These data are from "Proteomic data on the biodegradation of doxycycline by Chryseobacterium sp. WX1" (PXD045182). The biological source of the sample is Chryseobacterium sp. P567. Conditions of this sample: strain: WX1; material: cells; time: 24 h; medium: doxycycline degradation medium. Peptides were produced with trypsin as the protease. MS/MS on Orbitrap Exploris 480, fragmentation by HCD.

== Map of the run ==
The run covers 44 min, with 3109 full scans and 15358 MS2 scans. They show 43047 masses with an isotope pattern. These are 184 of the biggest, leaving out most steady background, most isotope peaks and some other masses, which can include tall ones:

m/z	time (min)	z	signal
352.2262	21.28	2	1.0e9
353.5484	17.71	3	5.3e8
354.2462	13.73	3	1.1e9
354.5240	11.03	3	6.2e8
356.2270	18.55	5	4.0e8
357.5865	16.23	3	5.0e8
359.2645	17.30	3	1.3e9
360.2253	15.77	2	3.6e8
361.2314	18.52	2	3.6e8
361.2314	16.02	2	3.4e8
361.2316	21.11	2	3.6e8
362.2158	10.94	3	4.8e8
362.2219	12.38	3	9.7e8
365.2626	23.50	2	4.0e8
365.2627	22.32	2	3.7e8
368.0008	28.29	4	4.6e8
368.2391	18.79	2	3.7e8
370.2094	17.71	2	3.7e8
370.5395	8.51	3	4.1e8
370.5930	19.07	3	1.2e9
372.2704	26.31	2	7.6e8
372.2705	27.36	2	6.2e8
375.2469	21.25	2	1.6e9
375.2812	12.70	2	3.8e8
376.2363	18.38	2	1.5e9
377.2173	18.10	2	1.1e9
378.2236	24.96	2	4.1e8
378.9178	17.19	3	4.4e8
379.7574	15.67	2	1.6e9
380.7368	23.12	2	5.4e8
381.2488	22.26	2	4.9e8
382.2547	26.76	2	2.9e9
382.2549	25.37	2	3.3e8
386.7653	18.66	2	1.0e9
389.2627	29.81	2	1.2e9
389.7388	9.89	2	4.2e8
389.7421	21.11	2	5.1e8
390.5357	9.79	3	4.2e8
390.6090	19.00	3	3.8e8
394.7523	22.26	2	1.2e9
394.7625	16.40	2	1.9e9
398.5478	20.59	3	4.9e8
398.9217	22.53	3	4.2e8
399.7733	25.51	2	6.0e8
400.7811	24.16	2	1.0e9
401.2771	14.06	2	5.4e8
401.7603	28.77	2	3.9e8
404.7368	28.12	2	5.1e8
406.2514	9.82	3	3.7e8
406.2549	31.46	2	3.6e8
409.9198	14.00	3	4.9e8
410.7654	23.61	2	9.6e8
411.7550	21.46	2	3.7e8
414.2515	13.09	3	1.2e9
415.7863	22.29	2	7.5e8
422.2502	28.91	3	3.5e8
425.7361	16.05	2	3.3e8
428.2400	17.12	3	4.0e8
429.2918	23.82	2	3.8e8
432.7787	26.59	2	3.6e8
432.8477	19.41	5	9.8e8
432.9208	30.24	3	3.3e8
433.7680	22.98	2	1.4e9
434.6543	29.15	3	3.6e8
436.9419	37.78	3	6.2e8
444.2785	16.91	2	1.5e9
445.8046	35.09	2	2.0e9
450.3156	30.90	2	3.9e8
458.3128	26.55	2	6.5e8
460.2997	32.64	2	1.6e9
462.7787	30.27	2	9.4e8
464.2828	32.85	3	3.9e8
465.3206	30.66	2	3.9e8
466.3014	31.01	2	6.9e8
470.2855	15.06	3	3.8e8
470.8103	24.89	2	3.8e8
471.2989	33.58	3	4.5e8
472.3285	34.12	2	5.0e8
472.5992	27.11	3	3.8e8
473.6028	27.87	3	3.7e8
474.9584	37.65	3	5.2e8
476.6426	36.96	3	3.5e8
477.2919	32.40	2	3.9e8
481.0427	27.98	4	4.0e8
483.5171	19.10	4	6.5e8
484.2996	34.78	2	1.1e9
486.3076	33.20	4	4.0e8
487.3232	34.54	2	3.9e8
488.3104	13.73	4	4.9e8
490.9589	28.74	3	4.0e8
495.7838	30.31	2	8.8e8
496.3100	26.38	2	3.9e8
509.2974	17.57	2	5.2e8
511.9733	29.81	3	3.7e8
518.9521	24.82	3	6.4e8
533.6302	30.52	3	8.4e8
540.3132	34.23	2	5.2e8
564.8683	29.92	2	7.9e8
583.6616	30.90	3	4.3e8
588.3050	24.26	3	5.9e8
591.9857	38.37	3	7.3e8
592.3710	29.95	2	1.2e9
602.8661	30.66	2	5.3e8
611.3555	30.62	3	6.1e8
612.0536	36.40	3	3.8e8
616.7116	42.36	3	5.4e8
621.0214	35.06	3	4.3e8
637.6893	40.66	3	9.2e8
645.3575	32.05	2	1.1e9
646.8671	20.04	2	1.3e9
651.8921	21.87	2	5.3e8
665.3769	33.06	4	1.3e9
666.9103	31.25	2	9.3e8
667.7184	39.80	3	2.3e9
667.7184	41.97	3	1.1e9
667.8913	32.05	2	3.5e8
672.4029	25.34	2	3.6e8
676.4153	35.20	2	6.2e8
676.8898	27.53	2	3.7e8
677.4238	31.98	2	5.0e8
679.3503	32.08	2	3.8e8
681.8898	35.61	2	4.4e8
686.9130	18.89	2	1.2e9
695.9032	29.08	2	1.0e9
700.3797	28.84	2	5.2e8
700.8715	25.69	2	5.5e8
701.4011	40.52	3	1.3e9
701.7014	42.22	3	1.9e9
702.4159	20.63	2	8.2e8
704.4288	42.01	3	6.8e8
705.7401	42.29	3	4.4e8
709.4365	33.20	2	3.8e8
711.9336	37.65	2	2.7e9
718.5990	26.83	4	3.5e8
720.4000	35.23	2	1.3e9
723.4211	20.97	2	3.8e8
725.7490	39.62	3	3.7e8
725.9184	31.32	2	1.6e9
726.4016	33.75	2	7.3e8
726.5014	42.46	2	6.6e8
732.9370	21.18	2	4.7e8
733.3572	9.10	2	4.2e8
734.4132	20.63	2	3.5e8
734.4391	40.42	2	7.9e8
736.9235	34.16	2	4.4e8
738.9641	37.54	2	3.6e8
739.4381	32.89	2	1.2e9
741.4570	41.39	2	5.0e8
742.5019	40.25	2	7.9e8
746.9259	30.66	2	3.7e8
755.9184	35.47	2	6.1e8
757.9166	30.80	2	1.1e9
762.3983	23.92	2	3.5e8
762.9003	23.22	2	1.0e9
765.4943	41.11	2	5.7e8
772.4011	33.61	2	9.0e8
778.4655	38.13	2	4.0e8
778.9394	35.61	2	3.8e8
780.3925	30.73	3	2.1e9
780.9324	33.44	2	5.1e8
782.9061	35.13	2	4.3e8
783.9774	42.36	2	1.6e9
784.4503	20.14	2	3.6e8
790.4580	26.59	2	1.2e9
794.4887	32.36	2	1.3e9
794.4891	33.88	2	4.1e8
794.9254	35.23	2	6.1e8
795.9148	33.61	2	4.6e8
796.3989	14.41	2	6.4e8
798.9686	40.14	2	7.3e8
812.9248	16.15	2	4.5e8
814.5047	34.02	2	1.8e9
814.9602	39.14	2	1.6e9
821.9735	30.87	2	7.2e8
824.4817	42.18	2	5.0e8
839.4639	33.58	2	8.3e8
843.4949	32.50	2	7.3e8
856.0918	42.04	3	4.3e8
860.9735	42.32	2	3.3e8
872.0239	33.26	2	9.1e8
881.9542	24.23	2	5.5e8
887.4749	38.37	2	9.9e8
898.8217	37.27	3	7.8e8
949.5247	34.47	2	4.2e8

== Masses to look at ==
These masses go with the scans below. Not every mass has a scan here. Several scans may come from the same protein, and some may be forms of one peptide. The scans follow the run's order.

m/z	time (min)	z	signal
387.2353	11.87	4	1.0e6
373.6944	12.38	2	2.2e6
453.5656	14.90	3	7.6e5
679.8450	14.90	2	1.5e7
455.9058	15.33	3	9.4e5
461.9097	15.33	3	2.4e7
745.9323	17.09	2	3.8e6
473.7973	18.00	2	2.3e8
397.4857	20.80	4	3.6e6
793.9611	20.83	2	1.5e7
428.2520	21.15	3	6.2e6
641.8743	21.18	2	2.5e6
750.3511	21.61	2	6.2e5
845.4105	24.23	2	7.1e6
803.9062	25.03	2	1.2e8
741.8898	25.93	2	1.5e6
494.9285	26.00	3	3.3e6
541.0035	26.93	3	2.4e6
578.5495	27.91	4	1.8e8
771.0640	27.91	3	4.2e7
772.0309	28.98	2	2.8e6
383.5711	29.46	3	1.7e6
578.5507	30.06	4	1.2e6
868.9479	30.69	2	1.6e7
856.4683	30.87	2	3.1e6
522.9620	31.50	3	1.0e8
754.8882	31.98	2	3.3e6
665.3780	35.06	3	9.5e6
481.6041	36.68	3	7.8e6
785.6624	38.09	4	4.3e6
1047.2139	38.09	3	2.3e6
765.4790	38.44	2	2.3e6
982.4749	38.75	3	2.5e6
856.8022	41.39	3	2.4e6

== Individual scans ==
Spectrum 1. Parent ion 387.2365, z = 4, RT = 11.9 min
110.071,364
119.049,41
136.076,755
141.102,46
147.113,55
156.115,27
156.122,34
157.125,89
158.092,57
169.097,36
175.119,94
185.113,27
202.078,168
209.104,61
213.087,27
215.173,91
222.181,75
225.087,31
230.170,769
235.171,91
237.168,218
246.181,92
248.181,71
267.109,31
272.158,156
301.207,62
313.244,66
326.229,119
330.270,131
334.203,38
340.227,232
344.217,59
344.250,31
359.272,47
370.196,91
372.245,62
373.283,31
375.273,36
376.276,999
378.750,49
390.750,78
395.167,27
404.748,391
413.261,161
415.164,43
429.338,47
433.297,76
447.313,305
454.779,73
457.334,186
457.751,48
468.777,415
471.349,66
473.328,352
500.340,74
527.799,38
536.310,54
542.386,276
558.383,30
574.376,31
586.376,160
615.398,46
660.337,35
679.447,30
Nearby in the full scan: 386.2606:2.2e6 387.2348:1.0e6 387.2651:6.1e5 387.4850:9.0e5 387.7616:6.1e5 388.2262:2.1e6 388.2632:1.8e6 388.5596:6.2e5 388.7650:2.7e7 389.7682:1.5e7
Candidate peptides:
1) K(+229.16)LAHEQYAK(+229.16) [0.60]
2) (+229.16)-KLAHEQYAK(+229.16) [0.10]
The doubt is over which residue is modified.
Protein: Tetratricopeptide repeat protein (EU348_00025, A0A411DH07, Chryseobacterium indologenes), if the peptide is right
Ions assigned, assuming the first: immonium H = 110.07; immonium Y = 136.08; int. AH = 209.10; cleaved tag = 230.17; int. HE = 267.11; a1 = 330.27; b4(2+) = 340.23; y1 = 376.28; int. HEQ = 395.17; b5(2+) = 404.75; y2 = 447.31; b6(2+) = 468.78; b2 = 471.35; b3 = 542.39; b4 = 679.45

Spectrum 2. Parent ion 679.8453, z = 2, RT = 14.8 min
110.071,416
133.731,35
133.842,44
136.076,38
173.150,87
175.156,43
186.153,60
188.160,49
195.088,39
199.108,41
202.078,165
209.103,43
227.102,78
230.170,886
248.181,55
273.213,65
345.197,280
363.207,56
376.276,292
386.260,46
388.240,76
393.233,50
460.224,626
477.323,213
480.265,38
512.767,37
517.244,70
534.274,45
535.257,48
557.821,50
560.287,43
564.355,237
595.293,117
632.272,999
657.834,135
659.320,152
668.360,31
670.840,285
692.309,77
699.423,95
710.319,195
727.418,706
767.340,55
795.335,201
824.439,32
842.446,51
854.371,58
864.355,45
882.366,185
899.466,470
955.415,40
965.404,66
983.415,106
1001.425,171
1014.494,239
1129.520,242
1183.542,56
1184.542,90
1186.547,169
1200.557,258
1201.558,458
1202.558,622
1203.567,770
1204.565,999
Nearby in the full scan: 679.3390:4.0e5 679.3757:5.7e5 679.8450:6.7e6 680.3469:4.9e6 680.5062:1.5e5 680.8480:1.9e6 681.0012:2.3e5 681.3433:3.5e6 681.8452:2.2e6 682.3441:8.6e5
Candidate peptides:
1) (+229.16)-DDGDYSTK(+229.16) [0.99]
Protein: TonB-dependent receptor (EU348_19675, A0A411DSE0, Chryseobacterium indologenes)
Ions assigned: immonium Y = 136.08; cleaved tag = 230.17; b1 = 345.20; y1 = 376.28; b2 = 460.22; y2 = 477.32; b3 = 517.24; y3 = 564.36; b4 = 632.27; precursor-H2O(2+) = 670.84; y4 = 727.42; a5 = 767.34; b5 = 795.34; y5-H2O = 824.44; y5 = 842.45; a6 = 854.37; b6-H2O = 864.36; b6 = 882.37; y6 = 899.47; a7 = 955.42; b7-H2O = 965.40; b7 = 983.42; y7 = 1014.49

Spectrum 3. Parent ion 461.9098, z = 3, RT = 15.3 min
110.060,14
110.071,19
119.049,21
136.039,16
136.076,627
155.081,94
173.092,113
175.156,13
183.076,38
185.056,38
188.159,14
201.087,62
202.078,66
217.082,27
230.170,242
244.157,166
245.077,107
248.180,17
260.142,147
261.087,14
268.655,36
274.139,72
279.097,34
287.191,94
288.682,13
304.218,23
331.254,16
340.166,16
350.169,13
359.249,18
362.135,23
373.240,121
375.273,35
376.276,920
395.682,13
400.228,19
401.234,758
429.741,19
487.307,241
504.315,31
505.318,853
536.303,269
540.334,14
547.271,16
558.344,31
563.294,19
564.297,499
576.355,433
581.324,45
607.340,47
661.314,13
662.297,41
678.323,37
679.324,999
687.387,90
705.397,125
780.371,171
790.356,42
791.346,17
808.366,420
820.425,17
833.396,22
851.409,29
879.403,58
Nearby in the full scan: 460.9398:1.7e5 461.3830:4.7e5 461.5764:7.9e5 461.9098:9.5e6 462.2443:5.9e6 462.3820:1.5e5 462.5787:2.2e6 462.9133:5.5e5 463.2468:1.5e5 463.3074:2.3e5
Candidate peptides:
1) (+229.16)-GNYDEAEK(+229.16) [0.99]
Protein: Tetratricopeptide repeat protein (EU348_00025, A0A411DH07, Chryseobacterium indologenes)
Ions assigned: immonium Y = 136.08; int. EA-CO = 173.09; int. EA-H2O = 183.08; int. EA = 201.09; int. DE-CO = 217.08; cleaved tag = 230.17; y2-H2O(2+) = 244.16; int. DE = 245.08; int. YD = 279.10; b1 = 287.19; y3(2+) = 288.68; y1-NH3 = 359.25; a2 = 373.24; y1 = 376.28; b2 = 401.23; y2-H2O = 487.31; y2 = 505.32; a3 = 536.30; b3-NH3 = 547.27; y3-H2O = 558.34; b3 = 564.30; y3 = 576.36; b4-H2O = 661.31; b4-NH3 = 662.30; b4 = 679.32; y4-H2O = 687.39; y4 = 705.40; a5 = 780.37; b5-H2O = 790.36; b5-NH3 = 791.35; b5 = 808.37; y5 = 820.43; a6 = 851.41; b6 = 879.40

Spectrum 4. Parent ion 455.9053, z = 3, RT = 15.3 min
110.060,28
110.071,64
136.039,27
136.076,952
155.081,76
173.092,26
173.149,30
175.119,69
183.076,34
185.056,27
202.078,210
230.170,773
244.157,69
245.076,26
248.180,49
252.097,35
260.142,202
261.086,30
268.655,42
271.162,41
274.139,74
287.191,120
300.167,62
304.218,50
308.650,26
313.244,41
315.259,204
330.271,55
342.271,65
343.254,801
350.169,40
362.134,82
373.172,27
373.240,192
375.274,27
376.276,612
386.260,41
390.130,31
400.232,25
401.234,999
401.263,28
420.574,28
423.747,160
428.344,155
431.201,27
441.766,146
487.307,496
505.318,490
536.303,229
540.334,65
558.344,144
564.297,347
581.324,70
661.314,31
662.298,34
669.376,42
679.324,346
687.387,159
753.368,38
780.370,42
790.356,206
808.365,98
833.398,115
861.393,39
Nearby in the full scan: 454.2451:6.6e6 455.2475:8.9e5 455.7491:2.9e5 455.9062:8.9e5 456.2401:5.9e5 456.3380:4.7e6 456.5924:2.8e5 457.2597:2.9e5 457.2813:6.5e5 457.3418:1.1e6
Candidate peptides: none found

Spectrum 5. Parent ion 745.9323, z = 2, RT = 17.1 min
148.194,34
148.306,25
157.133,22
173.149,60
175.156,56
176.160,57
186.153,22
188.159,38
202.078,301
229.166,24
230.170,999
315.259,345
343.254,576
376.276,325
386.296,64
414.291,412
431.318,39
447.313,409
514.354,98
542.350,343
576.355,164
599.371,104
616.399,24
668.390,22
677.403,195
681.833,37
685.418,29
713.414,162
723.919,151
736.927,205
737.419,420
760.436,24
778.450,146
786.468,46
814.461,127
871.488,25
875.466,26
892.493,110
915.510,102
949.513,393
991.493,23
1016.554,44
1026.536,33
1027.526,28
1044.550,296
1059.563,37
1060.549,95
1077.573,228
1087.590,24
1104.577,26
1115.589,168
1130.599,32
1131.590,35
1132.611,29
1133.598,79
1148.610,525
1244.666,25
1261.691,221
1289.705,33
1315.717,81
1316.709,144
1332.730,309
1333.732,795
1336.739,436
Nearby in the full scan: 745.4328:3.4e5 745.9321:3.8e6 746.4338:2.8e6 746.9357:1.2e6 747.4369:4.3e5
Candidate peptides:
1) (+229.16)-IAQGNTTEAK(+229.16) [0.99]
Protein: a variant or close relative of Tetratricopeptide repeat protein (EU348_00025, A0A411DH07, Chryseobacterium indologenes)
Ions assigned: cleaved tag = 230.17; a1 = 315.26; b1 = 343.25; y1 = 376.28; a2 = 386.30; b2 = 414.29; y2 = 447.31; a3 = 514.35; b3 = 542.35; y3 = 576.36; b4 = 599.37; y4 = 677.40; a5 = 685.42; b5 = 713.41; precursor-H2O(2+) = 736.93; precursor-NH3(2+) = 737.42; y5-H2O = 760.44; y5 = 778.45; a6 = 786.47; b6 = 814.46; y6-NH3 = 875.47; y6 = 892.49; b7 = 915.51; y7 = 949.51; a8 = 1016.55; b8-H2O = 1026.54; b8-NH3 = 1027.53; b8 = 1044.55; y8-H2O = 1059.56; y8-NH3 = 1060.55; y8 = 1077.57; a9 = 1087.59; b9 = 1115.59; y9-H2O = 1130.60; y9-NH3 = 1131.59; y9 = 1148.61

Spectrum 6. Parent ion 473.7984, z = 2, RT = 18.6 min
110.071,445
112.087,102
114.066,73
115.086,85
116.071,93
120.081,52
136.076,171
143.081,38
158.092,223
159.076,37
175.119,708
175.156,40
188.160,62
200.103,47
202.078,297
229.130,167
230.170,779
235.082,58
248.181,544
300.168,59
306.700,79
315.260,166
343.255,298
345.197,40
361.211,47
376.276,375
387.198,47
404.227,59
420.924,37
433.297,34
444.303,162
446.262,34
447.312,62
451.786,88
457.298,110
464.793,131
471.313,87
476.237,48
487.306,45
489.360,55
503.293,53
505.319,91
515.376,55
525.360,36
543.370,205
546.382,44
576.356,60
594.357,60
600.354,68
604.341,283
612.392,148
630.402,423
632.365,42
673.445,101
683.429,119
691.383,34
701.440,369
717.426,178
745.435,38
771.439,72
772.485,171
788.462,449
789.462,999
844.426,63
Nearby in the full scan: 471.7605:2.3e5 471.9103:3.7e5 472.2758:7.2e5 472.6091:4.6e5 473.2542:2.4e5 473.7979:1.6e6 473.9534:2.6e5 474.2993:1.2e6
Candidate peptides:
1) (+229.16)-LTVSAAR [0.95]
Protein: Large ribosomal subunit protein bL34 (rpmH, A0A411DI15, Chryseobacterium indologenes)
Ions assigned: immonium R-NH3 = 112.09; y1-NH3 = 158.09; y1 = 175.12; y2-NH3 = 229.13; cleaved tag = 230.17; y3-NH3 = 300.17; a1 = 315.26; b1 = 343.26; y4-NH3 = 387.20; y4 = 404.23; b2 = 444.30; precursor-H2O(2+) = 464.79; y5 = 503.29; a3 = 515.38; b3-H2O = 525.36; b3 = 543.37; y6 = 604.34; b4-H2O = 612.39; b4 = 630.40; a5 = 673.45; b5-H2O = 683.43; b5 = 701.44; b6 = 772.49

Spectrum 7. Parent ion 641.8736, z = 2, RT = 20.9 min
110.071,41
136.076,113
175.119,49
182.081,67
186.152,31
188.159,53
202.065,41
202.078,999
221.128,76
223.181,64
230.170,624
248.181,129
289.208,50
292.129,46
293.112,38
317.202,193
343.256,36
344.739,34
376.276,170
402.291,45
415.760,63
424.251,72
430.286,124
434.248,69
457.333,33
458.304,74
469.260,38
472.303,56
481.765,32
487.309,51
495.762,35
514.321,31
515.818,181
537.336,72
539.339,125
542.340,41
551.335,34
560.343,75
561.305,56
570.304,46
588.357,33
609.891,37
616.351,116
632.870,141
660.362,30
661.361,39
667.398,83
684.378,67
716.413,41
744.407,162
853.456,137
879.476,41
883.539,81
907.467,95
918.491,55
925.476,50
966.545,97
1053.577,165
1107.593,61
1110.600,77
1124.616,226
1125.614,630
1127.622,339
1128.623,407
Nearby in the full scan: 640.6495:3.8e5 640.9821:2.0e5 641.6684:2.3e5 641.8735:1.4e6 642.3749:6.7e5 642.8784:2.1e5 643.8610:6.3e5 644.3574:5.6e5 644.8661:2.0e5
Candidate peptides:
1) (+229.16)-SLGEQYK(+229.16) [0.98]
Protein: Tetratricopeptide repeat protein (EU348_00025, A0A411DH07, Chryseobacterium indologenes)
Ions assigned: immonium Y = 136.08; cleaved tag = 230.17; a1 = 289.21; b1 = 317.20; y1 = 376.28; a2 = 402.29; b2 = 430.29; b3 = 487.31; y2 = 539.34; a4 = 588.36; b4 = 616.35; precursor-H2O(2+) = 632.87; y3 = 667.40; a5 = 716.41; b5 = 744.41; y5 = 853.46; a6 = 879.48; b6 = 907.47; y6 = 966.55

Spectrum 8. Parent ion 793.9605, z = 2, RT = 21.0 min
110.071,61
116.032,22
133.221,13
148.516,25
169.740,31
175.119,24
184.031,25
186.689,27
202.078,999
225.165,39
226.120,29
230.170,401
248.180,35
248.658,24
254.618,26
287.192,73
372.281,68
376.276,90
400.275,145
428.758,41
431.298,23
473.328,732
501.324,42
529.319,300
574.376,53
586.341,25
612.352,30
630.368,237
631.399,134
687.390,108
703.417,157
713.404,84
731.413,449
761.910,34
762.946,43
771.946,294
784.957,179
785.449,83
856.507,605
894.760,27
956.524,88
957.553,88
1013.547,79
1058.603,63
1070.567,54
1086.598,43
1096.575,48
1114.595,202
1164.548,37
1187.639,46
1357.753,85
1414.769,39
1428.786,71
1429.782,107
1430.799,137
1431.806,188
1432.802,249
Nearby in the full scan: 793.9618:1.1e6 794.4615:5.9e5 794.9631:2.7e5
Candidate peptides:
1) (+229.16)-GLETTPQGTPK(+229.16) [0.99]
Protein: TonB-dependent receptor (EU348_19675, A0A411DSE0, Chryseobacterium indologenes)
Ions assigned: int. PQ = 226.12; cleaved tag = 230.17; b1 = 287.19; a2 = 372.28; y1 = 376.28; b2 = 400.28; y6(2+) = 428.76; y2 = 473.33; a3 = 501.32; b3 = 529.32; y3 = 574.38; b4-H2O = 612.35; b4 = 630.37; y4 = 631.40; a5 = 703.42; b5-H2O = 713.40; b5 = 731.41; precursor-H2O(2+) = 784.96; precursor-NH3(2+) = 785.45; y6 = 856.51; b7 = 956.52; y7 = 957.55; b8 = 1013.55; y8 = 1058.60; a9 = 1086.60; b9-H2O = 1096.58; b9 = 1114.60; y9 = 1187.64

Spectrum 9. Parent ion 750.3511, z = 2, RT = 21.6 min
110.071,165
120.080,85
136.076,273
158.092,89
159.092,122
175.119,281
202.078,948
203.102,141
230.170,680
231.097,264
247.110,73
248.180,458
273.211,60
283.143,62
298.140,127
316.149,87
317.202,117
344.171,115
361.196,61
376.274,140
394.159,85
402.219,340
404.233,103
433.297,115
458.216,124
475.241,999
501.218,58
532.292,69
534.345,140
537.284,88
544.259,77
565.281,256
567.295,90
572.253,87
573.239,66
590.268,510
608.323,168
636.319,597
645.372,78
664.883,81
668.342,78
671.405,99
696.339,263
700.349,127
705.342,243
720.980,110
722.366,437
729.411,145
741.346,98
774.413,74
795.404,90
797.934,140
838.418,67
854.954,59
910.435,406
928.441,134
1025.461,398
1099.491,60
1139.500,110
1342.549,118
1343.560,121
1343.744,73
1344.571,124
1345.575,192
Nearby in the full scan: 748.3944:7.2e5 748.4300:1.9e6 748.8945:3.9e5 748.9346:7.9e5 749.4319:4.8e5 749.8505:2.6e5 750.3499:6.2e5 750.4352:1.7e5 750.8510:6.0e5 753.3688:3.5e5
Candidate peptides:
1) (+229.16)-SSYEVN(+0.98)N(+0.98)NWR [0.99]
Protein: TonB-dependent receptor (EU348_19675, A0A411DSE0, Chryseobacterium indologenes)
Ions assigned: immonium Y = 136.08; y1-NH3 = 158.09; immonium W = 159.09; y1 = 175.12; cleaved tag = 230.17; b1 = 317.20; y2-NH3 = 344.17; y2 = 361.20; b2 = 404.23; y3-NH3 = 458.22; y3 = 475.24; b3 = 567.30; y4-H2O = 572.25; y4-NH3 = 573.24; y4 = 590.27; a4 = 668.34; b4 = 696.34; precursor-H2O(2+) = 741.35; b5 = 795.40; b6 = 910.44; b7 = 1025.46; b8 = 1139.50

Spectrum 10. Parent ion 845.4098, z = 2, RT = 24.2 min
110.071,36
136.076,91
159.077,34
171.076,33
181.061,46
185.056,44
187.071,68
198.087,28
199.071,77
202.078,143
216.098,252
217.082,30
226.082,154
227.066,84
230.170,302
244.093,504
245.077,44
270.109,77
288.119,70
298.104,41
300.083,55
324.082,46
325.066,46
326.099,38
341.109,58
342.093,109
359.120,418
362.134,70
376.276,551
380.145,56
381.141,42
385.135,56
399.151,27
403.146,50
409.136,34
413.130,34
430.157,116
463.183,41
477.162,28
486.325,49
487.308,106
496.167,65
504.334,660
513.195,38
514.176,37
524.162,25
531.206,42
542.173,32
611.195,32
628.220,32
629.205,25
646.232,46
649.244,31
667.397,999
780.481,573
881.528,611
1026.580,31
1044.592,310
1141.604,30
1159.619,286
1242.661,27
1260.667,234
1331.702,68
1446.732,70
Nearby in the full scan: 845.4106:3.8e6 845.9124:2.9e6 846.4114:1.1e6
Candidate peptides:
1) NEDATDYTLYQK(+229.16) [0.99]
Protein: Tetratricopeptide repeat protein (EU348_00025, A0A411DH07, Chryseobacterium indologenes)
Ions assigned: immonium Y = 136.08; int. DA-CO = 159.08; int. DA = 187.07; int. TD-H2O = 199.07; a2 = 216.10; int. TD = 217.08; b2-H2O = 226.08; b2-NH3 = 227.07; cleaved tag = 230.17; b2 = 244.09; int. ED = 245.08; int. DAT-H2O = 270.11; int. DAT = 288.12; b3-H2O = 341.11; b3-NH3 = 342.09; b3 = 359.12; int. TDY-H2O = 362.13; y1 = 376.28; int. TDY = 380.15; int. DATD = 403.15; b4-NH3 = 413.13; b4 = 430.16; y2-H2O = 486.33; y2-NH3 = 487.31; y2 = 504.33; b5-H2O = 513.20; b5-NH3 = 514.18; b5 = 531.21; b6-H2O = 628.22; b6-NH3 = 629.21; b6 = 646.23; y3 = 667.40; y4 = 780.48; y5 = 881.53; y6-H2O = 1026.58; y6 = 1044.59; y7-H2O = 1141.60; y7 = 1159.62; y8-H2O = 1242.66; y8 = 1260.67; y9 = 1331.70; y10 = 1446.73

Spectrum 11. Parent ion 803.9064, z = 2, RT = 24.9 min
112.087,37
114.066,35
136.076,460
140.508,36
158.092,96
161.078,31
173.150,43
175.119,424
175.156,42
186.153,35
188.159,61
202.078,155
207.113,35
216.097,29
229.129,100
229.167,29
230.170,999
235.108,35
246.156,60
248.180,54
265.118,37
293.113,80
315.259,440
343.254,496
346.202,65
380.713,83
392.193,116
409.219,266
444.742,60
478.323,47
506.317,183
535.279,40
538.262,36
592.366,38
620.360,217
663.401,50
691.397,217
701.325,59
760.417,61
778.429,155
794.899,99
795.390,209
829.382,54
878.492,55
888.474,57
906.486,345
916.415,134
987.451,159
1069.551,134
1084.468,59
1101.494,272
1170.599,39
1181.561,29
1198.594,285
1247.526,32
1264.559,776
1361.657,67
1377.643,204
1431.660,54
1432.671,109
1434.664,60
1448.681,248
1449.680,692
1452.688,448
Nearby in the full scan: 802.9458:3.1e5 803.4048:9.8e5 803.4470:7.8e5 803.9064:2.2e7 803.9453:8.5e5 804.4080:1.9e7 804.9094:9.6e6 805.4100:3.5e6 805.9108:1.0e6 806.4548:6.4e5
Candidate peptides:
1) (+229.16)-IYNASQYEYAR [0.99]
Protein: Tetratricopeptide repeat protein (EU348_00025, A0A411DH07, Chryseobacterium indologenes)
Ions assigned: immonium R-NH3 = 112.09; immonium Y = 136.08; y1-NH3 = 158.09; y1 = 175.12; int. YA-CO = 207.11; int. SQ = 216.10; y2-NH3 = 229.13; cleaved tag = 230.17; int. YA = 235.11; y2 = 246.16; int. YE-CO = 265.12; int. YE = 293.11; a1 = 315.26; b1 = 343.25; y3-NH3 = 392.19; y3 = 409.22; a2 = 478.32; b2 = 506.32; y4 = 538.26; a3 = 592.37; b3 = 620.36; a4 = 663.40; b4 = 691.40; y5 = 701.33; b5-H2O = 760.42; b5 = 778.43; precursor-H2O(2+) = 794.90; precursor-NH3(2+) = 795.39; y6 = 829.38; a6 = 878.49; b6-H2O = 888.47; b6 = 906.49; y7 = 916.42; y8 = 987.45; b7 = 1069.55; y9-NH3 = 1084.47; y9 = 1101.49; a8 = 1170.60; b8-NH3 = 1181.56; b8 = 1198.59; y10-NH3 = 1247.53; y10 = 1264.56; b9 = 1361.66

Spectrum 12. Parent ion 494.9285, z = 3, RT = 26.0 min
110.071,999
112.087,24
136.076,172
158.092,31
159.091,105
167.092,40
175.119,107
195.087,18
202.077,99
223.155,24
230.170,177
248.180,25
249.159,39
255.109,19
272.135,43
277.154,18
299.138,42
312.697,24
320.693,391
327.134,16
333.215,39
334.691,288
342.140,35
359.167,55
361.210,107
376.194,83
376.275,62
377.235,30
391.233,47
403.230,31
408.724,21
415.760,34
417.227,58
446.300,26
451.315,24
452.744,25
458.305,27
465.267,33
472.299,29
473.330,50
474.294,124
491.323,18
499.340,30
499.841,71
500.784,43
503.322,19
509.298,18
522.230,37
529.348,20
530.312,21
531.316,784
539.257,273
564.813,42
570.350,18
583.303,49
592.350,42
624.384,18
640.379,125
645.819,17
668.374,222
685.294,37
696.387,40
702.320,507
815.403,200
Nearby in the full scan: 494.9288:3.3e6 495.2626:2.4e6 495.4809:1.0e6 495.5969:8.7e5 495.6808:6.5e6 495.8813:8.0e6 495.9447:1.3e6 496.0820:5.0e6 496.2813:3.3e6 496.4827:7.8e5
Candidate peptides:
1) (+229.16)-MLGHLYYSNR [0.99]
Protein: Tetratricopeptide repeat protein (EU348_00025, A0A411DH07, Chryseobacterium indologenes)
Ions assigned: immonium H = 110.07; immonium R-NH3 = 112.09; immonium Y = 136.08; y1-NH3 = 158.09; int. GH-CO = 167.09; y1 = 175.12; int. GH = 195.09; cleaved tag = 230.17; int. LY-CO = 249.16; y2-NH3 = 272.14; int. LY = 277.15; int. YY-CO = 299.14; int. YY = 327.13; a1 = 333.22; b4(2+) = 334.69; y3-NH3 = 359.17; b1 = 361.21; y3 = 376.19; b5(2+) = 391.23; a2 = 446.30; b2 = 474.29; a3 = 503.32; y4-NH3 = 522.23; b3 = 531.32; y4 = 539.26; a4 = 640.38; b4 = 668.37; y5-NH3 = 685.29; y5 = 702.32; y6 = 815.40

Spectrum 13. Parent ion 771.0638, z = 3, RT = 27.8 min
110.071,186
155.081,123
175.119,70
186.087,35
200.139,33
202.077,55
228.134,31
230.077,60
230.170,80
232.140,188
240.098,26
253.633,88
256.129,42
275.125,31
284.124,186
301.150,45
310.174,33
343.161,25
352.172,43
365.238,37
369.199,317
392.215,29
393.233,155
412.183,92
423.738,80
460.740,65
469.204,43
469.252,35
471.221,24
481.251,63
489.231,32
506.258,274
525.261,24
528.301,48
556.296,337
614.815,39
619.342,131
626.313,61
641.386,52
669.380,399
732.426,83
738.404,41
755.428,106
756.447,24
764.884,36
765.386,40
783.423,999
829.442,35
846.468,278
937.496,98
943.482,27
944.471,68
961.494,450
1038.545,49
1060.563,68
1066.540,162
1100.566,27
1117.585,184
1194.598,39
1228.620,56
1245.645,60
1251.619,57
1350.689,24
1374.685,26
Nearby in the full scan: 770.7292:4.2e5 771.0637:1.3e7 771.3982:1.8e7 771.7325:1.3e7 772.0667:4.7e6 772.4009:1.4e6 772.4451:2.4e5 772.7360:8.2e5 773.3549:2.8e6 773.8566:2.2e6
Candidate peptides:
1) (+229.16)-YYLNPGEQGVN(+0.98)NLLHHGR [0.99]
Protein: Uncharacterized protein (EG352_11610, A0A1Z3W4I5, Chryseobacterium indologenes)
Ions assigned: immonium H = 110.07; int. PG = 155.08; y1 = 175.12; int. QG = 186.09; int. LN-CO = 200.14; int. LN = 228.13; int. N(+0.98)N = 230.08; cleaved tag = 230.17; y2 = 232.14; y4(2+) = 253.63; int. HH = 275.13; int. PGE = 284.12; y5(2+) = 310.17; int. N(+0.98)NL = 343.16; y3-NH3 = 352.17; a1 = 365.24; y3 = 369.20; b1 = 393.23; int. PGEQ = 412.18; y7(2+) = 423.74; int. PGEQG = 469.20; y8(2+) = 481.25; y4-NH3 = 489.23; y4 = 506.26; a2 = 528.30; b2 = 556.30; y11-NH3(2+) = 614.82; y5 = 619.34; a3 = 641.39; b3 = 669.38; y6 = 732.43; a4 = 755.43; y14(2+) = 764.88; precursor-NH3(3+) = 765.39; b4 = 783.42; y7-NH3 = 829.44; y7 = 846.47; b6 = 937.50; y8-NH3 = 944.47; y8 = 961.49; a7 = 1038.55; y9 = 1060.56; b7 = 1066.54; y10-NH3 = 1100.57; y10 = 1117.59; b8 = 1194.60; y11-NH3 = 1228.62; y11 = 1245.65; b9 = 1251.62; b10 = 1350.69; y12 = 1374.69

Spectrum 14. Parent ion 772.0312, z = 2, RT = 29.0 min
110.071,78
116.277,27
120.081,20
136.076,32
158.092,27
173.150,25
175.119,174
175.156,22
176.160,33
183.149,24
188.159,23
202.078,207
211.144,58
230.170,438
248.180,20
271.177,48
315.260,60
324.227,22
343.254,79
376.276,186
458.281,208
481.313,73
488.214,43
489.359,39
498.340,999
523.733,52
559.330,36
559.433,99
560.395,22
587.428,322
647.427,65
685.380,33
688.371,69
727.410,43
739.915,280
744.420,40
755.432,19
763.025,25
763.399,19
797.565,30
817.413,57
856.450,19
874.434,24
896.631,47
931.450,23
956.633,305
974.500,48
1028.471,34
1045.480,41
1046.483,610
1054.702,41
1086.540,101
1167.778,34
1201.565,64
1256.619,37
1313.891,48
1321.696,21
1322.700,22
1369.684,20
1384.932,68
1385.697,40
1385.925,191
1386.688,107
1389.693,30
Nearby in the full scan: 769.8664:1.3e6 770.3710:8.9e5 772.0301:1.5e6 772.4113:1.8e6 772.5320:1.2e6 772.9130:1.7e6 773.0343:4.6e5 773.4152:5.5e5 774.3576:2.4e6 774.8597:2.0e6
Candidate peptides:
1) (+229.16)-K(+229.16)PLVSAIK(+229.16) [0.98]
Protein: M20/M25/M40 family metallo-hydrolase (EU348_16010, A0A411DQG1, Chryseobacterium indologenes)
Ions assigned: cleaved tag = 230.17; y1 = 376.28; y2 = 489.36; a1 = 559.43; y3 = 560.40; b1 = 587.43; y4 = 647.43; precursor-H2O(2+) = 763.03; b3 = 797.57; b4 = 896.63; y7 = 956.63; b6 = 1054.70; b7 = 1167.78

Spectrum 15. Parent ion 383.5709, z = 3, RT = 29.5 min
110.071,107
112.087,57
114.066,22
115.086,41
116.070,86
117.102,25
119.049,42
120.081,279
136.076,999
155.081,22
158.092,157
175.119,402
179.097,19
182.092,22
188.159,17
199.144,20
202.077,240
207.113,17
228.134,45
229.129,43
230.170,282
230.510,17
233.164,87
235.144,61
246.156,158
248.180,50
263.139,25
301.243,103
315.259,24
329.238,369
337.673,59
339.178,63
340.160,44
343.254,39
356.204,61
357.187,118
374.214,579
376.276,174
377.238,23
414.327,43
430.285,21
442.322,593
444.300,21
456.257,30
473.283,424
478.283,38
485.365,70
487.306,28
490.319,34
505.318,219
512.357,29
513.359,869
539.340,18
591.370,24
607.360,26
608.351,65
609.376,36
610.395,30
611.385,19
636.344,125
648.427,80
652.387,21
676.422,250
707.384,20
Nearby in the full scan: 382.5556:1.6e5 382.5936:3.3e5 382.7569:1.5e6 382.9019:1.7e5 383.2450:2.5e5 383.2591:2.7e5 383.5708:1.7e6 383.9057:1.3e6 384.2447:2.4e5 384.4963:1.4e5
Candidate peptides:
1) (+229.16)-VLAYVQAR [0.99]
Protein: TonB-dependent receptor (EU348_19675, A0A411DSE0, Chryseobacterium indologenes)
Ions assigned: immonium R-NH3 = 112.09; immonium Y = 136.08; y1-NH3 = 158.09; y1 = 175.12; y3-NH3(2+) = 179.10; int. VQ = 228.13; y2-NH3 = 229.13; cleaved tag = 230.17; int. YV-CO = 235.14; y2 = 246.16; int. YV = 263.14; a1 = 301.24; b1 = 329.24; y3-H2O = 356.20; y3-NH3 = 357.19; y3 = 374.21; a2 = 414.33; b2 = 442.32; y4-NH3 = 456.26; y4 = 473.28; a3 = 485.37; b3 = 513.36; y5 = 636.34; a4 = 648.43; b4 = 676.42; y6 = 707.38

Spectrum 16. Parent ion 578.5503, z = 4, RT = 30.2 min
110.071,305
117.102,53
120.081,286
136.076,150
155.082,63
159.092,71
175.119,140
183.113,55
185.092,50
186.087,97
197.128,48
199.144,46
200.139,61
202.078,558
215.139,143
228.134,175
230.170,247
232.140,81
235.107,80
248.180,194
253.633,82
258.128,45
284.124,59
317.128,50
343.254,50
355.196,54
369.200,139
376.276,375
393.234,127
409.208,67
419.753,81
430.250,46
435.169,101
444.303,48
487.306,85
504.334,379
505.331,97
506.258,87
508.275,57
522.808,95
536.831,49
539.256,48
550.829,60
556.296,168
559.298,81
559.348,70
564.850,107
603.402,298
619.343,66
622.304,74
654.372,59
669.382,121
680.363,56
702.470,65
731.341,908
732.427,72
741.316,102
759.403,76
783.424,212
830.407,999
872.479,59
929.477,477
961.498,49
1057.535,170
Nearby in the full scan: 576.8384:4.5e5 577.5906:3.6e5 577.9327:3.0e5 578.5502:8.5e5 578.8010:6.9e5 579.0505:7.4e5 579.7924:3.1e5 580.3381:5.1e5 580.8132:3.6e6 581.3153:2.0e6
The same neutral mass as scan 13, in a different charge state, but 2 min later. A modification may sit on another residue here, which would move the fragments between the two sites. Recurring here: that scan's y1, y2, y3, y4, y4(2+), y5, y6 and y8.
Candidate peptides:
1) (+229.16)-YYLNPGEQGVNN(+0.98)LLHHGR [0.65]
2) (+229.16)-YYLNPGEQGVN(+0.98)NLLHHGR [0.30]
The doubt is over which residue is modified.
Protein: Uncharacterized protein (EG352_11610, A0A1Z3W4I5, Chryseobacterium indologenes)
Ions assigned, assuming the first: immonium H = 110.07; immonium Y = 136.08; y1 = 175.12; cleaved tag = 230.17; y2 = 232.14; y4(2+) = 253.63; y3 = 369.20; b1 = 393.23; y4 = 506.26; b2 = 556.30; y10(2+) = 559.30; y5 = 619.34; b3 = 669.38; y6 = 732.43; b4 = 783.42; y8 = 961.50

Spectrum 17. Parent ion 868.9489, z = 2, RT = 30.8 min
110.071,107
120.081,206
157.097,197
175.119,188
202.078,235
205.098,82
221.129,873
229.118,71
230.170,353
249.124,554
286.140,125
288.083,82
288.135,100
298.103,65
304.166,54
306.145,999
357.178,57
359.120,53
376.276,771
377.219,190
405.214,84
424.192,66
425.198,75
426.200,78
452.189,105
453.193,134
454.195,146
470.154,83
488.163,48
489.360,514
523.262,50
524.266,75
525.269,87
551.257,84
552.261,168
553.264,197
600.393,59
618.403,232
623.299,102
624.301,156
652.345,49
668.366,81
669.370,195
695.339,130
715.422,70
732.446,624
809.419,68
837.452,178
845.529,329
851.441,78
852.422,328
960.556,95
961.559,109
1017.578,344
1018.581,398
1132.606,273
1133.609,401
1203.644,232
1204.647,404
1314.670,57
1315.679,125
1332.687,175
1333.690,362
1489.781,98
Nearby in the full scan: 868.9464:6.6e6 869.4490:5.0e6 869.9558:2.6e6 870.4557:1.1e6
Candidate peptides:
1) TFGVEADGDINELK(+229.16) [0.99]
Protein: NTF2-like N-terminal transpeptidase (EU348_18255, A0A411DRM0, Chryseobacterium indologenes)
Ions assigned: immonium F = 120.08; int. GV = 157.10; int. FG = 205.10; a2 = 221.13; int. VE = 229.12; cleaved tag = 230.17; b2 = 249.12; int. GVE = 286.14; int. DGD = 288.08; b3-H2O = 288.14; int. FGV = 304.17; b3 = 306.15; int. INE = 357.18; int. ADGD = 359.12; y1 = 376.28; a4 = 377.22; b4 = 405.21; y2 = 489.36; y3-H2O = 600.39; y3 = 618.40; y4-NH3 = 715.42; y4 = 732.45; y13-H2O(2+) = 809.42; y5 = 845.53; y6 = 960.56; y6 isotope = 961.56; y7 = 1017.58; y7 isotope = 1018.58; y8 = 1132.61; y9 = 1203.64; y10-H2O = 1314.67; y10 = 1332.69

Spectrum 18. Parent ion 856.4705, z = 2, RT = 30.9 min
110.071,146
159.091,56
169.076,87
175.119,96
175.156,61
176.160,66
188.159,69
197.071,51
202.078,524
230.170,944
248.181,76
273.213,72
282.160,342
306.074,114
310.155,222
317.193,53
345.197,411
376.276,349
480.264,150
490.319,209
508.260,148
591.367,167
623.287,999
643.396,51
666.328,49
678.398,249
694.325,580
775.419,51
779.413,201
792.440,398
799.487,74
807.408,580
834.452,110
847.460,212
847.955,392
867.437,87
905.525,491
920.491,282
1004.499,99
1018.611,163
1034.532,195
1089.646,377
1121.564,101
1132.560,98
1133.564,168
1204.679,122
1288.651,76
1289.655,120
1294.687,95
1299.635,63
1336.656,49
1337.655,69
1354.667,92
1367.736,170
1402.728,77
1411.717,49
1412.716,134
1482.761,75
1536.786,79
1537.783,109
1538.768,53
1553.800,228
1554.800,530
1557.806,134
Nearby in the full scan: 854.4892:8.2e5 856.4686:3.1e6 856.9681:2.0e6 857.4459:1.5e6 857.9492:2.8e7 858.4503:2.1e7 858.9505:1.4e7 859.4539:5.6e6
Candidate peptides:
1) (+229.16)-DYDAILNSTNK(+229.16) [0.99]
Protein: Glycosyltransferase (EU348_17380, A0A411DR99, Chryseobacterium indologenes)
Ions assigned: cleaved tag = 230.17; b1 = 345.20; y1 = 376.28; a2 = 480.26; y2 = 490.32; b2 = 508.26; y3 = 591.37; b3 = 623.29; a4 = 666.33; y4 = 678.40; b4 = 694.33; y5-NH3 = 775.42; a5 = 779.41; y5 = 792.44; b5 = 807.41; precursor-H2O(2+) = 847.46; precursor-NH3(2+) = 847.96; y6 = 905.53; b6 = 920.49; y7 = 1018.61; b7 = 1034.53; y8 = 1089.65; b8 = 1121.56; y9 = 1204.68; b10 = 1336.66; b10 isotope = 1337.66; y10 = 1367.74

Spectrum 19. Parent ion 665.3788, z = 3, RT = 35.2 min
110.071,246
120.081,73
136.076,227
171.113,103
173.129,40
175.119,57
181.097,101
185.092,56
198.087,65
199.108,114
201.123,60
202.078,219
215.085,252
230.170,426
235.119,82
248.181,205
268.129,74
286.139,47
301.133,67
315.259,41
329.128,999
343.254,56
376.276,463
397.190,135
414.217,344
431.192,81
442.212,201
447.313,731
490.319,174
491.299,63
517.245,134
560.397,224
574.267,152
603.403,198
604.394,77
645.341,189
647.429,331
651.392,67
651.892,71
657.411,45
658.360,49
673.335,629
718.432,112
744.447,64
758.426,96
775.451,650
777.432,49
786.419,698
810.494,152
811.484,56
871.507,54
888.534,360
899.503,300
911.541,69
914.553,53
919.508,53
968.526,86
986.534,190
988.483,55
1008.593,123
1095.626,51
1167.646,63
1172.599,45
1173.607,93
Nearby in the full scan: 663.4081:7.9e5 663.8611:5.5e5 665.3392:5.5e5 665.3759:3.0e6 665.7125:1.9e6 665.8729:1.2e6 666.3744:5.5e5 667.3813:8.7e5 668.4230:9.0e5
Candidate peptides:
1) (+229.16)-DGDGVLISPTYSIAK(+229.16) [0.99]
Protein: TonB-dependent receptor (EU348_19675, A0A411DSE0, Chryseobacterium indologenes)
Ions assigned: immonium Y = 136.08; cleaved tag = 230.17; int. SPT-H2O = 268.13; int. SPT = 286.14; y1 = 376.28; y2 = 447.31; b3 = 517.25; y3 = 560.40; b4 = 574.27; a5 = 645.34; y4 = 647.43; b5 = 673.34; a6 = 758.43; b6 = 786.42; y5 = 810.49; a7 = 871.51; b7 = 899.50; y6 = 911.54; b8-H2O = 968.53; b8 = 986.53; y7 = 1008.59; y8 = 1095.63

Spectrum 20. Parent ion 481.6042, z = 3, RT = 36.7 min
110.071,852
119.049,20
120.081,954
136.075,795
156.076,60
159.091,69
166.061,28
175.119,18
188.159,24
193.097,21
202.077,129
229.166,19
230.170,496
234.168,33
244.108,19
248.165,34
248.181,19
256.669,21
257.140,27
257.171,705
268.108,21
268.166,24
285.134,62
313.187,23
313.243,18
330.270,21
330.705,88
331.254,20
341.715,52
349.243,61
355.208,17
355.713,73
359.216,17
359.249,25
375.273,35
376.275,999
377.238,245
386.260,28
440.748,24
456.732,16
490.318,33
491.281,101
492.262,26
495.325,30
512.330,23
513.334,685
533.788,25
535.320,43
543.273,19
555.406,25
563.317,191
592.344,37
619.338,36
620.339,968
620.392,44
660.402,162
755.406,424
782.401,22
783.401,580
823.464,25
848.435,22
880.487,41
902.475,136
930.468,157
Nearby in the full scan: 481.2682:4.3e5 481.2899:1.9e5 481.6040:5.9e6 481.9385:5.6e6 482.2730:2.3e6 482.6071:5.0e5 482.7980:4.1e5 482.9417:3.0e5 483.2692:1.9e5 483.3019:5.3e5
Candidate peptides:
1) (+229.16)-FWGYFHK(+229.16) [0.99]
Protein: Gliding motility-associated C-terminal domain-containing protein (EU348_08510, A0A411DLG3, Chryseobacterium indologenes)
Ions assigned: immonium H = 110.07; immonium F = 120.08; immonium Y = 136.08; immonium W = 159.09; cleaved tag = 230.17; int. WG = 244.11; int. FH-CO = 257.14; y2(2+) = 257.17; int. FH = 285.13; y3(2+) = 330.71; a1 = 349.24; y1-NH3 = 359.25; y1 = 376.28; b1 = 377.24; y5(2+) = 440.75; y2-H2O = 495.33; y2 = 513.33; y6(2+) = 533.79; a2 = 535.32; b2 = 563.32; a3 = 592.34; b3 = 620.34; y3 = 660.40; a4 = 755.41; b4 = 783.40; y4 = 823.46; y5 = 880.49; a5 = 902.48; b5 = 930.47

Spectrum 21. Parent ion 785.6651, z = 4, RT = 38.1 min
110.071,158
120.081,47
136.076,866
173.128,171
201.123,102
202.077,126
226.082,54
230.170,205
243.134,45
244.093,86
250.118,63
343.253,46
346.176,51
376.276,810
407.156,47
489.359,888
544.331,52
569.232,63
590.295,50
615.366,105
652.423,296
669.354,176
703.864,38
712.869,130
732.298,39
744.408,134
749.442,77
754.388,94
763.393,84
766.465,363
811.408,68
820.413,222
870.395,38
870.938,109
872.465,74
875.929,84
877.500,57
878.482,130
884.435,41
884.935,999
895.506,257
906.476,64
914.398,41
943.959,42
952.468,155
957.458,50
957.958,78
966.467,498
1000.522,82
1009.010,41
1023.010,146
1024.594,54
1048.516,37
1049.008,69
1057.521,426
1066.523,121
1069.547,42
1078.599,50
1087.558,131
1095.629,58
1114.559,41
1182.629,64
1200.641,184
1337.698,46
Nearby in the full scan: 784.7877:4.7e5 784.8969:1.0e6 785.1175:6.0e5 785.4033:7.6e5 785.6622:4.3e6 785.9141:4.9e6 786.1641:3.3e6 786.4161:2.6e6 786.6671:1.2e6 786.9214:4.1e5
Candidate peptides:
1) (+229.16)-INSAEQQSIHSTNEYLSIENYLK(+229.16) [0.99]
Protein: M20/M25/M40 family metallo-hydrolase (EG352_19890, A0AAD0YWX4, Chryseobacterium indologenes)
Ions assigned: immonium H = 110.07; immonium Y = 136.08; int. SI-CO = 173.13; int. SI = 201.12; int. NE-H2O = 226.08; cleaved tag = 230.17; int. IE = 243.13; int. NE = 244.09; b1 = 343.25; y1 = 376.28; int. NEY = 407.16; y2 = 489.36; b3 = 544.33; b4 = 615.37; y3 = 652.42; b10(2+) = 669.35; b11-H2O(2+) = 703.86; b11(2+) = 712.87; b5 = 744.41; y4-NH3 = 749.44; b12-H2O(2+) = 754.39; b12(2+) = 763.39; y4 = 766.47; b13-H2O(2+) = 811.41; b13(2+) = 820.41; b6 = 872.47; b14-H2O(2+) = 875.93; y5-H2O = 877.50; y5-NH3 = 878.48; b14(2+) = 884.94; y5 = 895.51; b15-H2O(2+) = 957.46; b15-NH3(2+) = 957.96; b15(2+) = 966.47; b7 = 1000.52; b16(2+) = 1023.01; b17-H2O(2+) = 1057.52; b17(2+) = 1066.52; b8-H2O = 1069.55; y7-NH3 = 1078.60; b8 = 1087.56; y7 = 1095.63; b18-NH3(2+) = 1114.56; b9-H2O = 1182.63; b9 = 1200.64; b10 = 1337.70

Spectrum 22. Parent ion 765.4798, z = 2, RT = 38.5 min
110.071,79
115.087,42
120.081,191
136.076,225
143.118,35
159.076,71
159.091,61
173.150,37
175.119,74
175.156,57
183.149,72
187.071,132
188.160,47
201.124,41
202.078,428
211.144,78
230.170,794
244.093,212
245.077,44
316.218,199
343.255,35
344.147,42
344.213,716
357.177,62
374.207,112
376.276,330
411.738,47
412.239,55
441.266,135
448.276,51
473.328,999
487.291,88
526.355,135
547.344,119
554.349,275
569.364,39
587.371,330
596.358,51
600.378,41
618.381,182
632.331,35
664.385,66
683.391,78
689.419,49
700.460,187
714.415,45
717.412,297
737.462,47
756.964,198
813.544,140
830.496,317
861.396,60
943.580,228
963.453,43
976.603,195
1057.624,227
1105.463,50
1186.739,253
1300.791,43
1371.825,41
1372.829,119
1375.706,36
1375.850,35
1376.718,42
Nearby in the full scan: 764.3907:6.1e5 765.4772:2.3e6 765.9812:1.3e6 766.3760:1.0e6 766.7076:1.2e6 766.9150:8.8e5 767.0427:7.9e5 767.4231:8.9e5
Candidate peptides:
1) (+229.16)-NPIYLLNPK(+229.16) [0.99]
Protein: 1-acyl-sn-glycerol-3-phosphate acyltransferase (EG352_20405, A0AAD0YX03, Chryseobacterium indologenes)
Ions assigned: immonium Y = 136.08; int. PI-CO = 183.15; int. PI = 211.14; cleaved tag = 230.17; a1 = 316.22; b1 = 344.21; int. PIY = 374.21; y1 = 376.28; b2 = 441.27; y2 = 473.33; int. PIYL = 487.29; a3 = 526.36; b3 = 554.35; y3-H2O = 569.36; y3 = 587.37; int. PIYLL = 600.38; a4 = 689.42; y4 = 700.46; int. PIYLLN = 714.42; b4 = 717.41; precursor-NH3(2+) = 756.96; y5 = 813.54; b5 = 830.50; b6 = 943.58; y6 = 976.60; b7 = 1057.62; y8 = 1186.74

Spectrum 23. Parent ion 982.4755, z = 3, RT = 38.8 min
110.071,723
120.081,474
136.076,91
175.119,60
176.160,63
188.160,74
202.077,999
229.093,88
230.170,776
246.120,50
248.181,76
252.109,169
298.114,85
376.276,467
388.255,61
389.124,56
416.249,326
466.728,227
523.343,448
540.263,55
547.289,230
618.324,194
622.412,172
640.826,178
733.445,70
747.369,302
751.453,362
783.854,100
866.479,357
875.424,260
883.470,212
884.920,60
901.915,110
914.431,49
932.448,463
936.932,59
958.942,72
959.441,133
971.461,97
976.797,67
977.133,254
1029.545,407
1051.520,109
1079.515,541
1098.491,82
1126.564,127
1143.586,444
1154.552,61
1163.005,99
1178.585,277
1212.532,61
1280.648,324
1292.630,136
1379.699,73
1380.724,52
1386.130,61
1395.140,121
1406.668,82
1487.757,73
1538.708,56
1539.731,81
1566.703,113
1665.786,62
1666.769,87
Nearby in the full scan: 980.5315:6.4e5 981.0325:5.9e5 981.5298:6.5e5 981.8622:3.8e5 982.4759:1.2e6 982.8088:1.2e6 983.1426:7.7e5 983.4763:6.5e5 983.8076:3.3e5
Candidate peptides:
1) (+229.16)-WMAEQGFVNNC(+57.02)VHNYDEVFK(+229.16) [0.99]
Protein: Cysteine synthase family protein (EG352_03955, A0A5R9PUW2, Chryseobacterium indologenes)
Ions assigned: immonium H = 110.07; immonium F = 120.08; immonium Y = 136.08; int. NN = 229.09; cleaved tag = 230.17; int. HN = 252.11; y1 = 376.28; a1 = 388.26; int. NNC(+57.02) = 389.12; b1 = 416.25; y2 = 523.34; b2 = 547.29; b3 = 618.32; y3 = 622.41; y8(2+) = 640.83; y4-H2O = 733.45; b4 = 747.37; y4 = 751.45; y5 = 866.48; b5 = 875.42; b13(2+) = 901.92; b6-H2O = 914.43; b6 = 932.45; b14(2+) = 958.94; b14(2+) isotope = 959.44; precursor-NH3(3+) = 976.80; y6 = 1029.55; a7 = 1051.52; b7 = 1079.52; y7-NH3 = 1126.56; y7 = 1143.59; b8 = 1178.59; y8 = 1280.65; b9 = 1292.63; b10 = 1406.67; a11 = 1538.71; y10 = 1539.73; b11 = 1566.70

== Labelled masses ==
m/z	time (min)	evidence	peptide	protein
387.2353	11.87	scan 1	K(+229.16)LAHEQYAK(+229.16) (uncertain)	Tetratricopeptide repeat protein (A0A411DH07), if the peptide is right
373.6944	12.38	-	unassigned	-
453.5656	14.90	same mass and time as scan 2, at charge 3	(+229.16)-DDGDYSTK(+229.16)	TonB-dependent receptor (A0A411DSE0)
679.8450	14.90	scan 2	(+229.16)-DDGDYSTK(+229.16)	TonB-dependent receptor (A0A411DSE0)
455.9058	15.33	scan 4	unassigned	-
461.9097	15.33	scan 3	(+229.16)-GNYDEAEK(+229.16)	Tetratricopeptide repeat protein (A0A411DH07)
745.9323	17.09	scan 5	(+229.16)-IAQGNTTEAK(+229.16)	a variant or close relative of Tetratricopeptide repeat protein (A0A411DH07)
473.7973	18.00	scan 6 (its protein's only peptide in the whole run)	(+229.16)-LTVSAAR	rpmH (rests on one peptide)
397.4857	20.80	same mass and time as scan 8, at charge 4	(+229.16)-GLETTPQGTPK(+229.16)	TonB-dependent receptor (A0A411DSE0)
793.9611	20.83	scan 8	(+229.16)-GLETTPQGTPK(+229.16)	TonB-dependent receptor (A0A411DSE0)
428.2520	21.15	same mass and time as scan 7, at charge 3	(+229.16)-SLGEQYK(+229.16)	Tetratricopeptide repeat protein (A0A411DH07)
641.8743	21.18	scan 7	(+229.16)-SLGEQYK(+229.16)	Tetratricopeptide repeat protein (A0A411DH07)
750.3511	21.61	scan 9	(+229.16)-SSYEVN(+0.98)N(+0.98)NWR	TonB-dependent receptor (A0A411DSE0)
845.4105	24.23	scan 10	NEDATDYTLYQK(+229.16)	Tetratricopeptide repeat protein (A0A411DH07)
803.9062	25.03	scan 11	(+229.16)-IYNASQYEYAR	Tetratricopeptide repeat protein (A0A411DH07)
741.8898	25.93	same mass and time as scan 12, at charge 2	(+229.16)-MLGHLYYSNR	Tetratricopeptide repeat protein (A0A411DH07)
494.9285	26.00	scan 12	(+229.16)-MLGHLYYSNR	Tetratricopeptide repeat protein (A0A411DH07)
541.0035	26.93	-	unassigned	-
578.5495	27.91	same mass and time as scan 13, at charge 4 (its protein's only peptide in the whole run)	(+229.16)-YYLNPGEQGVN(+0.98)NLLHHGR	Uncharacterized protein (A0A1Z3W4I5) (rests on one peptide)
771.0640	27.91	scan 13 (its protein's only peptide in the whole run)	(+229.16)-YYLNPGEQGVN(+0.98)NLLHHGR	Uncharacterized protein (A0A1Z3W4I5) (rests on one peptide)
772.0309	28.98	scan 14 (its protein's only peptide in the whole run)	(+229.16)-K(+229.16)PLVSAIK(+229.16)	M20/M25/M40 family metallo-hydrolase (A0A411DQG1) (rests on one peptide)
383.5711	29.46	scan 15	(+229.16)-VLAYVQAR	TonB-dependent receptor (A0A411DSE0)
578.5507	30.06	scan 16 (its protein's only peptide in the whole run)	(+229.16)-YYLNPGEQGVNN(+0.98)LLHHGR (site uncertain)	Uncharacterized protein (A0A1Z3W4I5) (rests on one peptide)
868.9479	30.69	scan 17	TFGVEADGDINELK(+229.16)	NTF2-like N-terminal transpeptidase (A0A411DRM0)
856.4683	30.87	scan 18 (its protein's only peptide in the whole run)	(+229.16)-DYDAILNSTNK(+229.16)	Glycosyltransferase (A0A411DR99) (rests on one peptide)
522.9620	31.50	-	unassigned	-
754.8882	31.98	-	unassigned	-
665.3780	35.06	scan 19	(+229.16)-DGDGVLISPTYSIAK(+229.16)	TonB-dependent receptor (A0A411DSE0)
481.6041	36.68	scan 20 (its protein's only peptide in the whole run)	(+229.16)-FWGYFHK(+229.16)	Gliding motility-associated C-terminal domain-containing protein (A0A411DLG3) (rests on one peptide)
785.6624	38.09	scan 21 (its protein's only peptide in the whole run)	(+229.16)-INSAEQQSIHSTNEYLSIENYLK(+229.16)	M20/M25/M40 family metallo-hydrolase (A0AAD0YWX4) (rests on one peptide)
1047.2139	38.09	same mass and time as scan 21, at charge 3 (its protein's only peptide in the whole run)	(+229.16)-INSAEQQSIHSTNEYLSIENYLK(+229.16)	M20/M25/M40 family metallo-hydrolase (A0AAD0YWX4) (rests on one peptide)
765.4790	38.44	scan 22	(+229.16)-NPIYLLNPK(+229.16)	1-acyl-sn-glycerol-3-phosphate acyltransferase (A0AAD0YX03)
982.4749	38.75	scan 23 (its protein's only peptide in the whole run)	(+229.16)-WMAEQGFVNNC(+57.02)VHNYDEVFK(+229.16)	Cysteine synthase family protein (A0A5R9PUW2) (rests on one peptide)
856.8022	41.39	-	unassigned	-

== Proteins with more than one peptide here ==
- Scans 2, 8, 9, 15 and 19: 5 peptides of TonB-dependent receptor (EU348_19675, A0A411DSE0, Chryseobacterium indologenes). These scans cover residues 209-223, 278-288, 581-588, 599-606 and 652-661 of its 704 residues.
- Scans 3, 5, 7, 10, 11 and 12: 6 peptides of Tetratricopeptide repeat protein (EU348_00025, A0A411DH07, Chryseobacterium indologenes) or of its close relatives. Scan 1 may belong here too.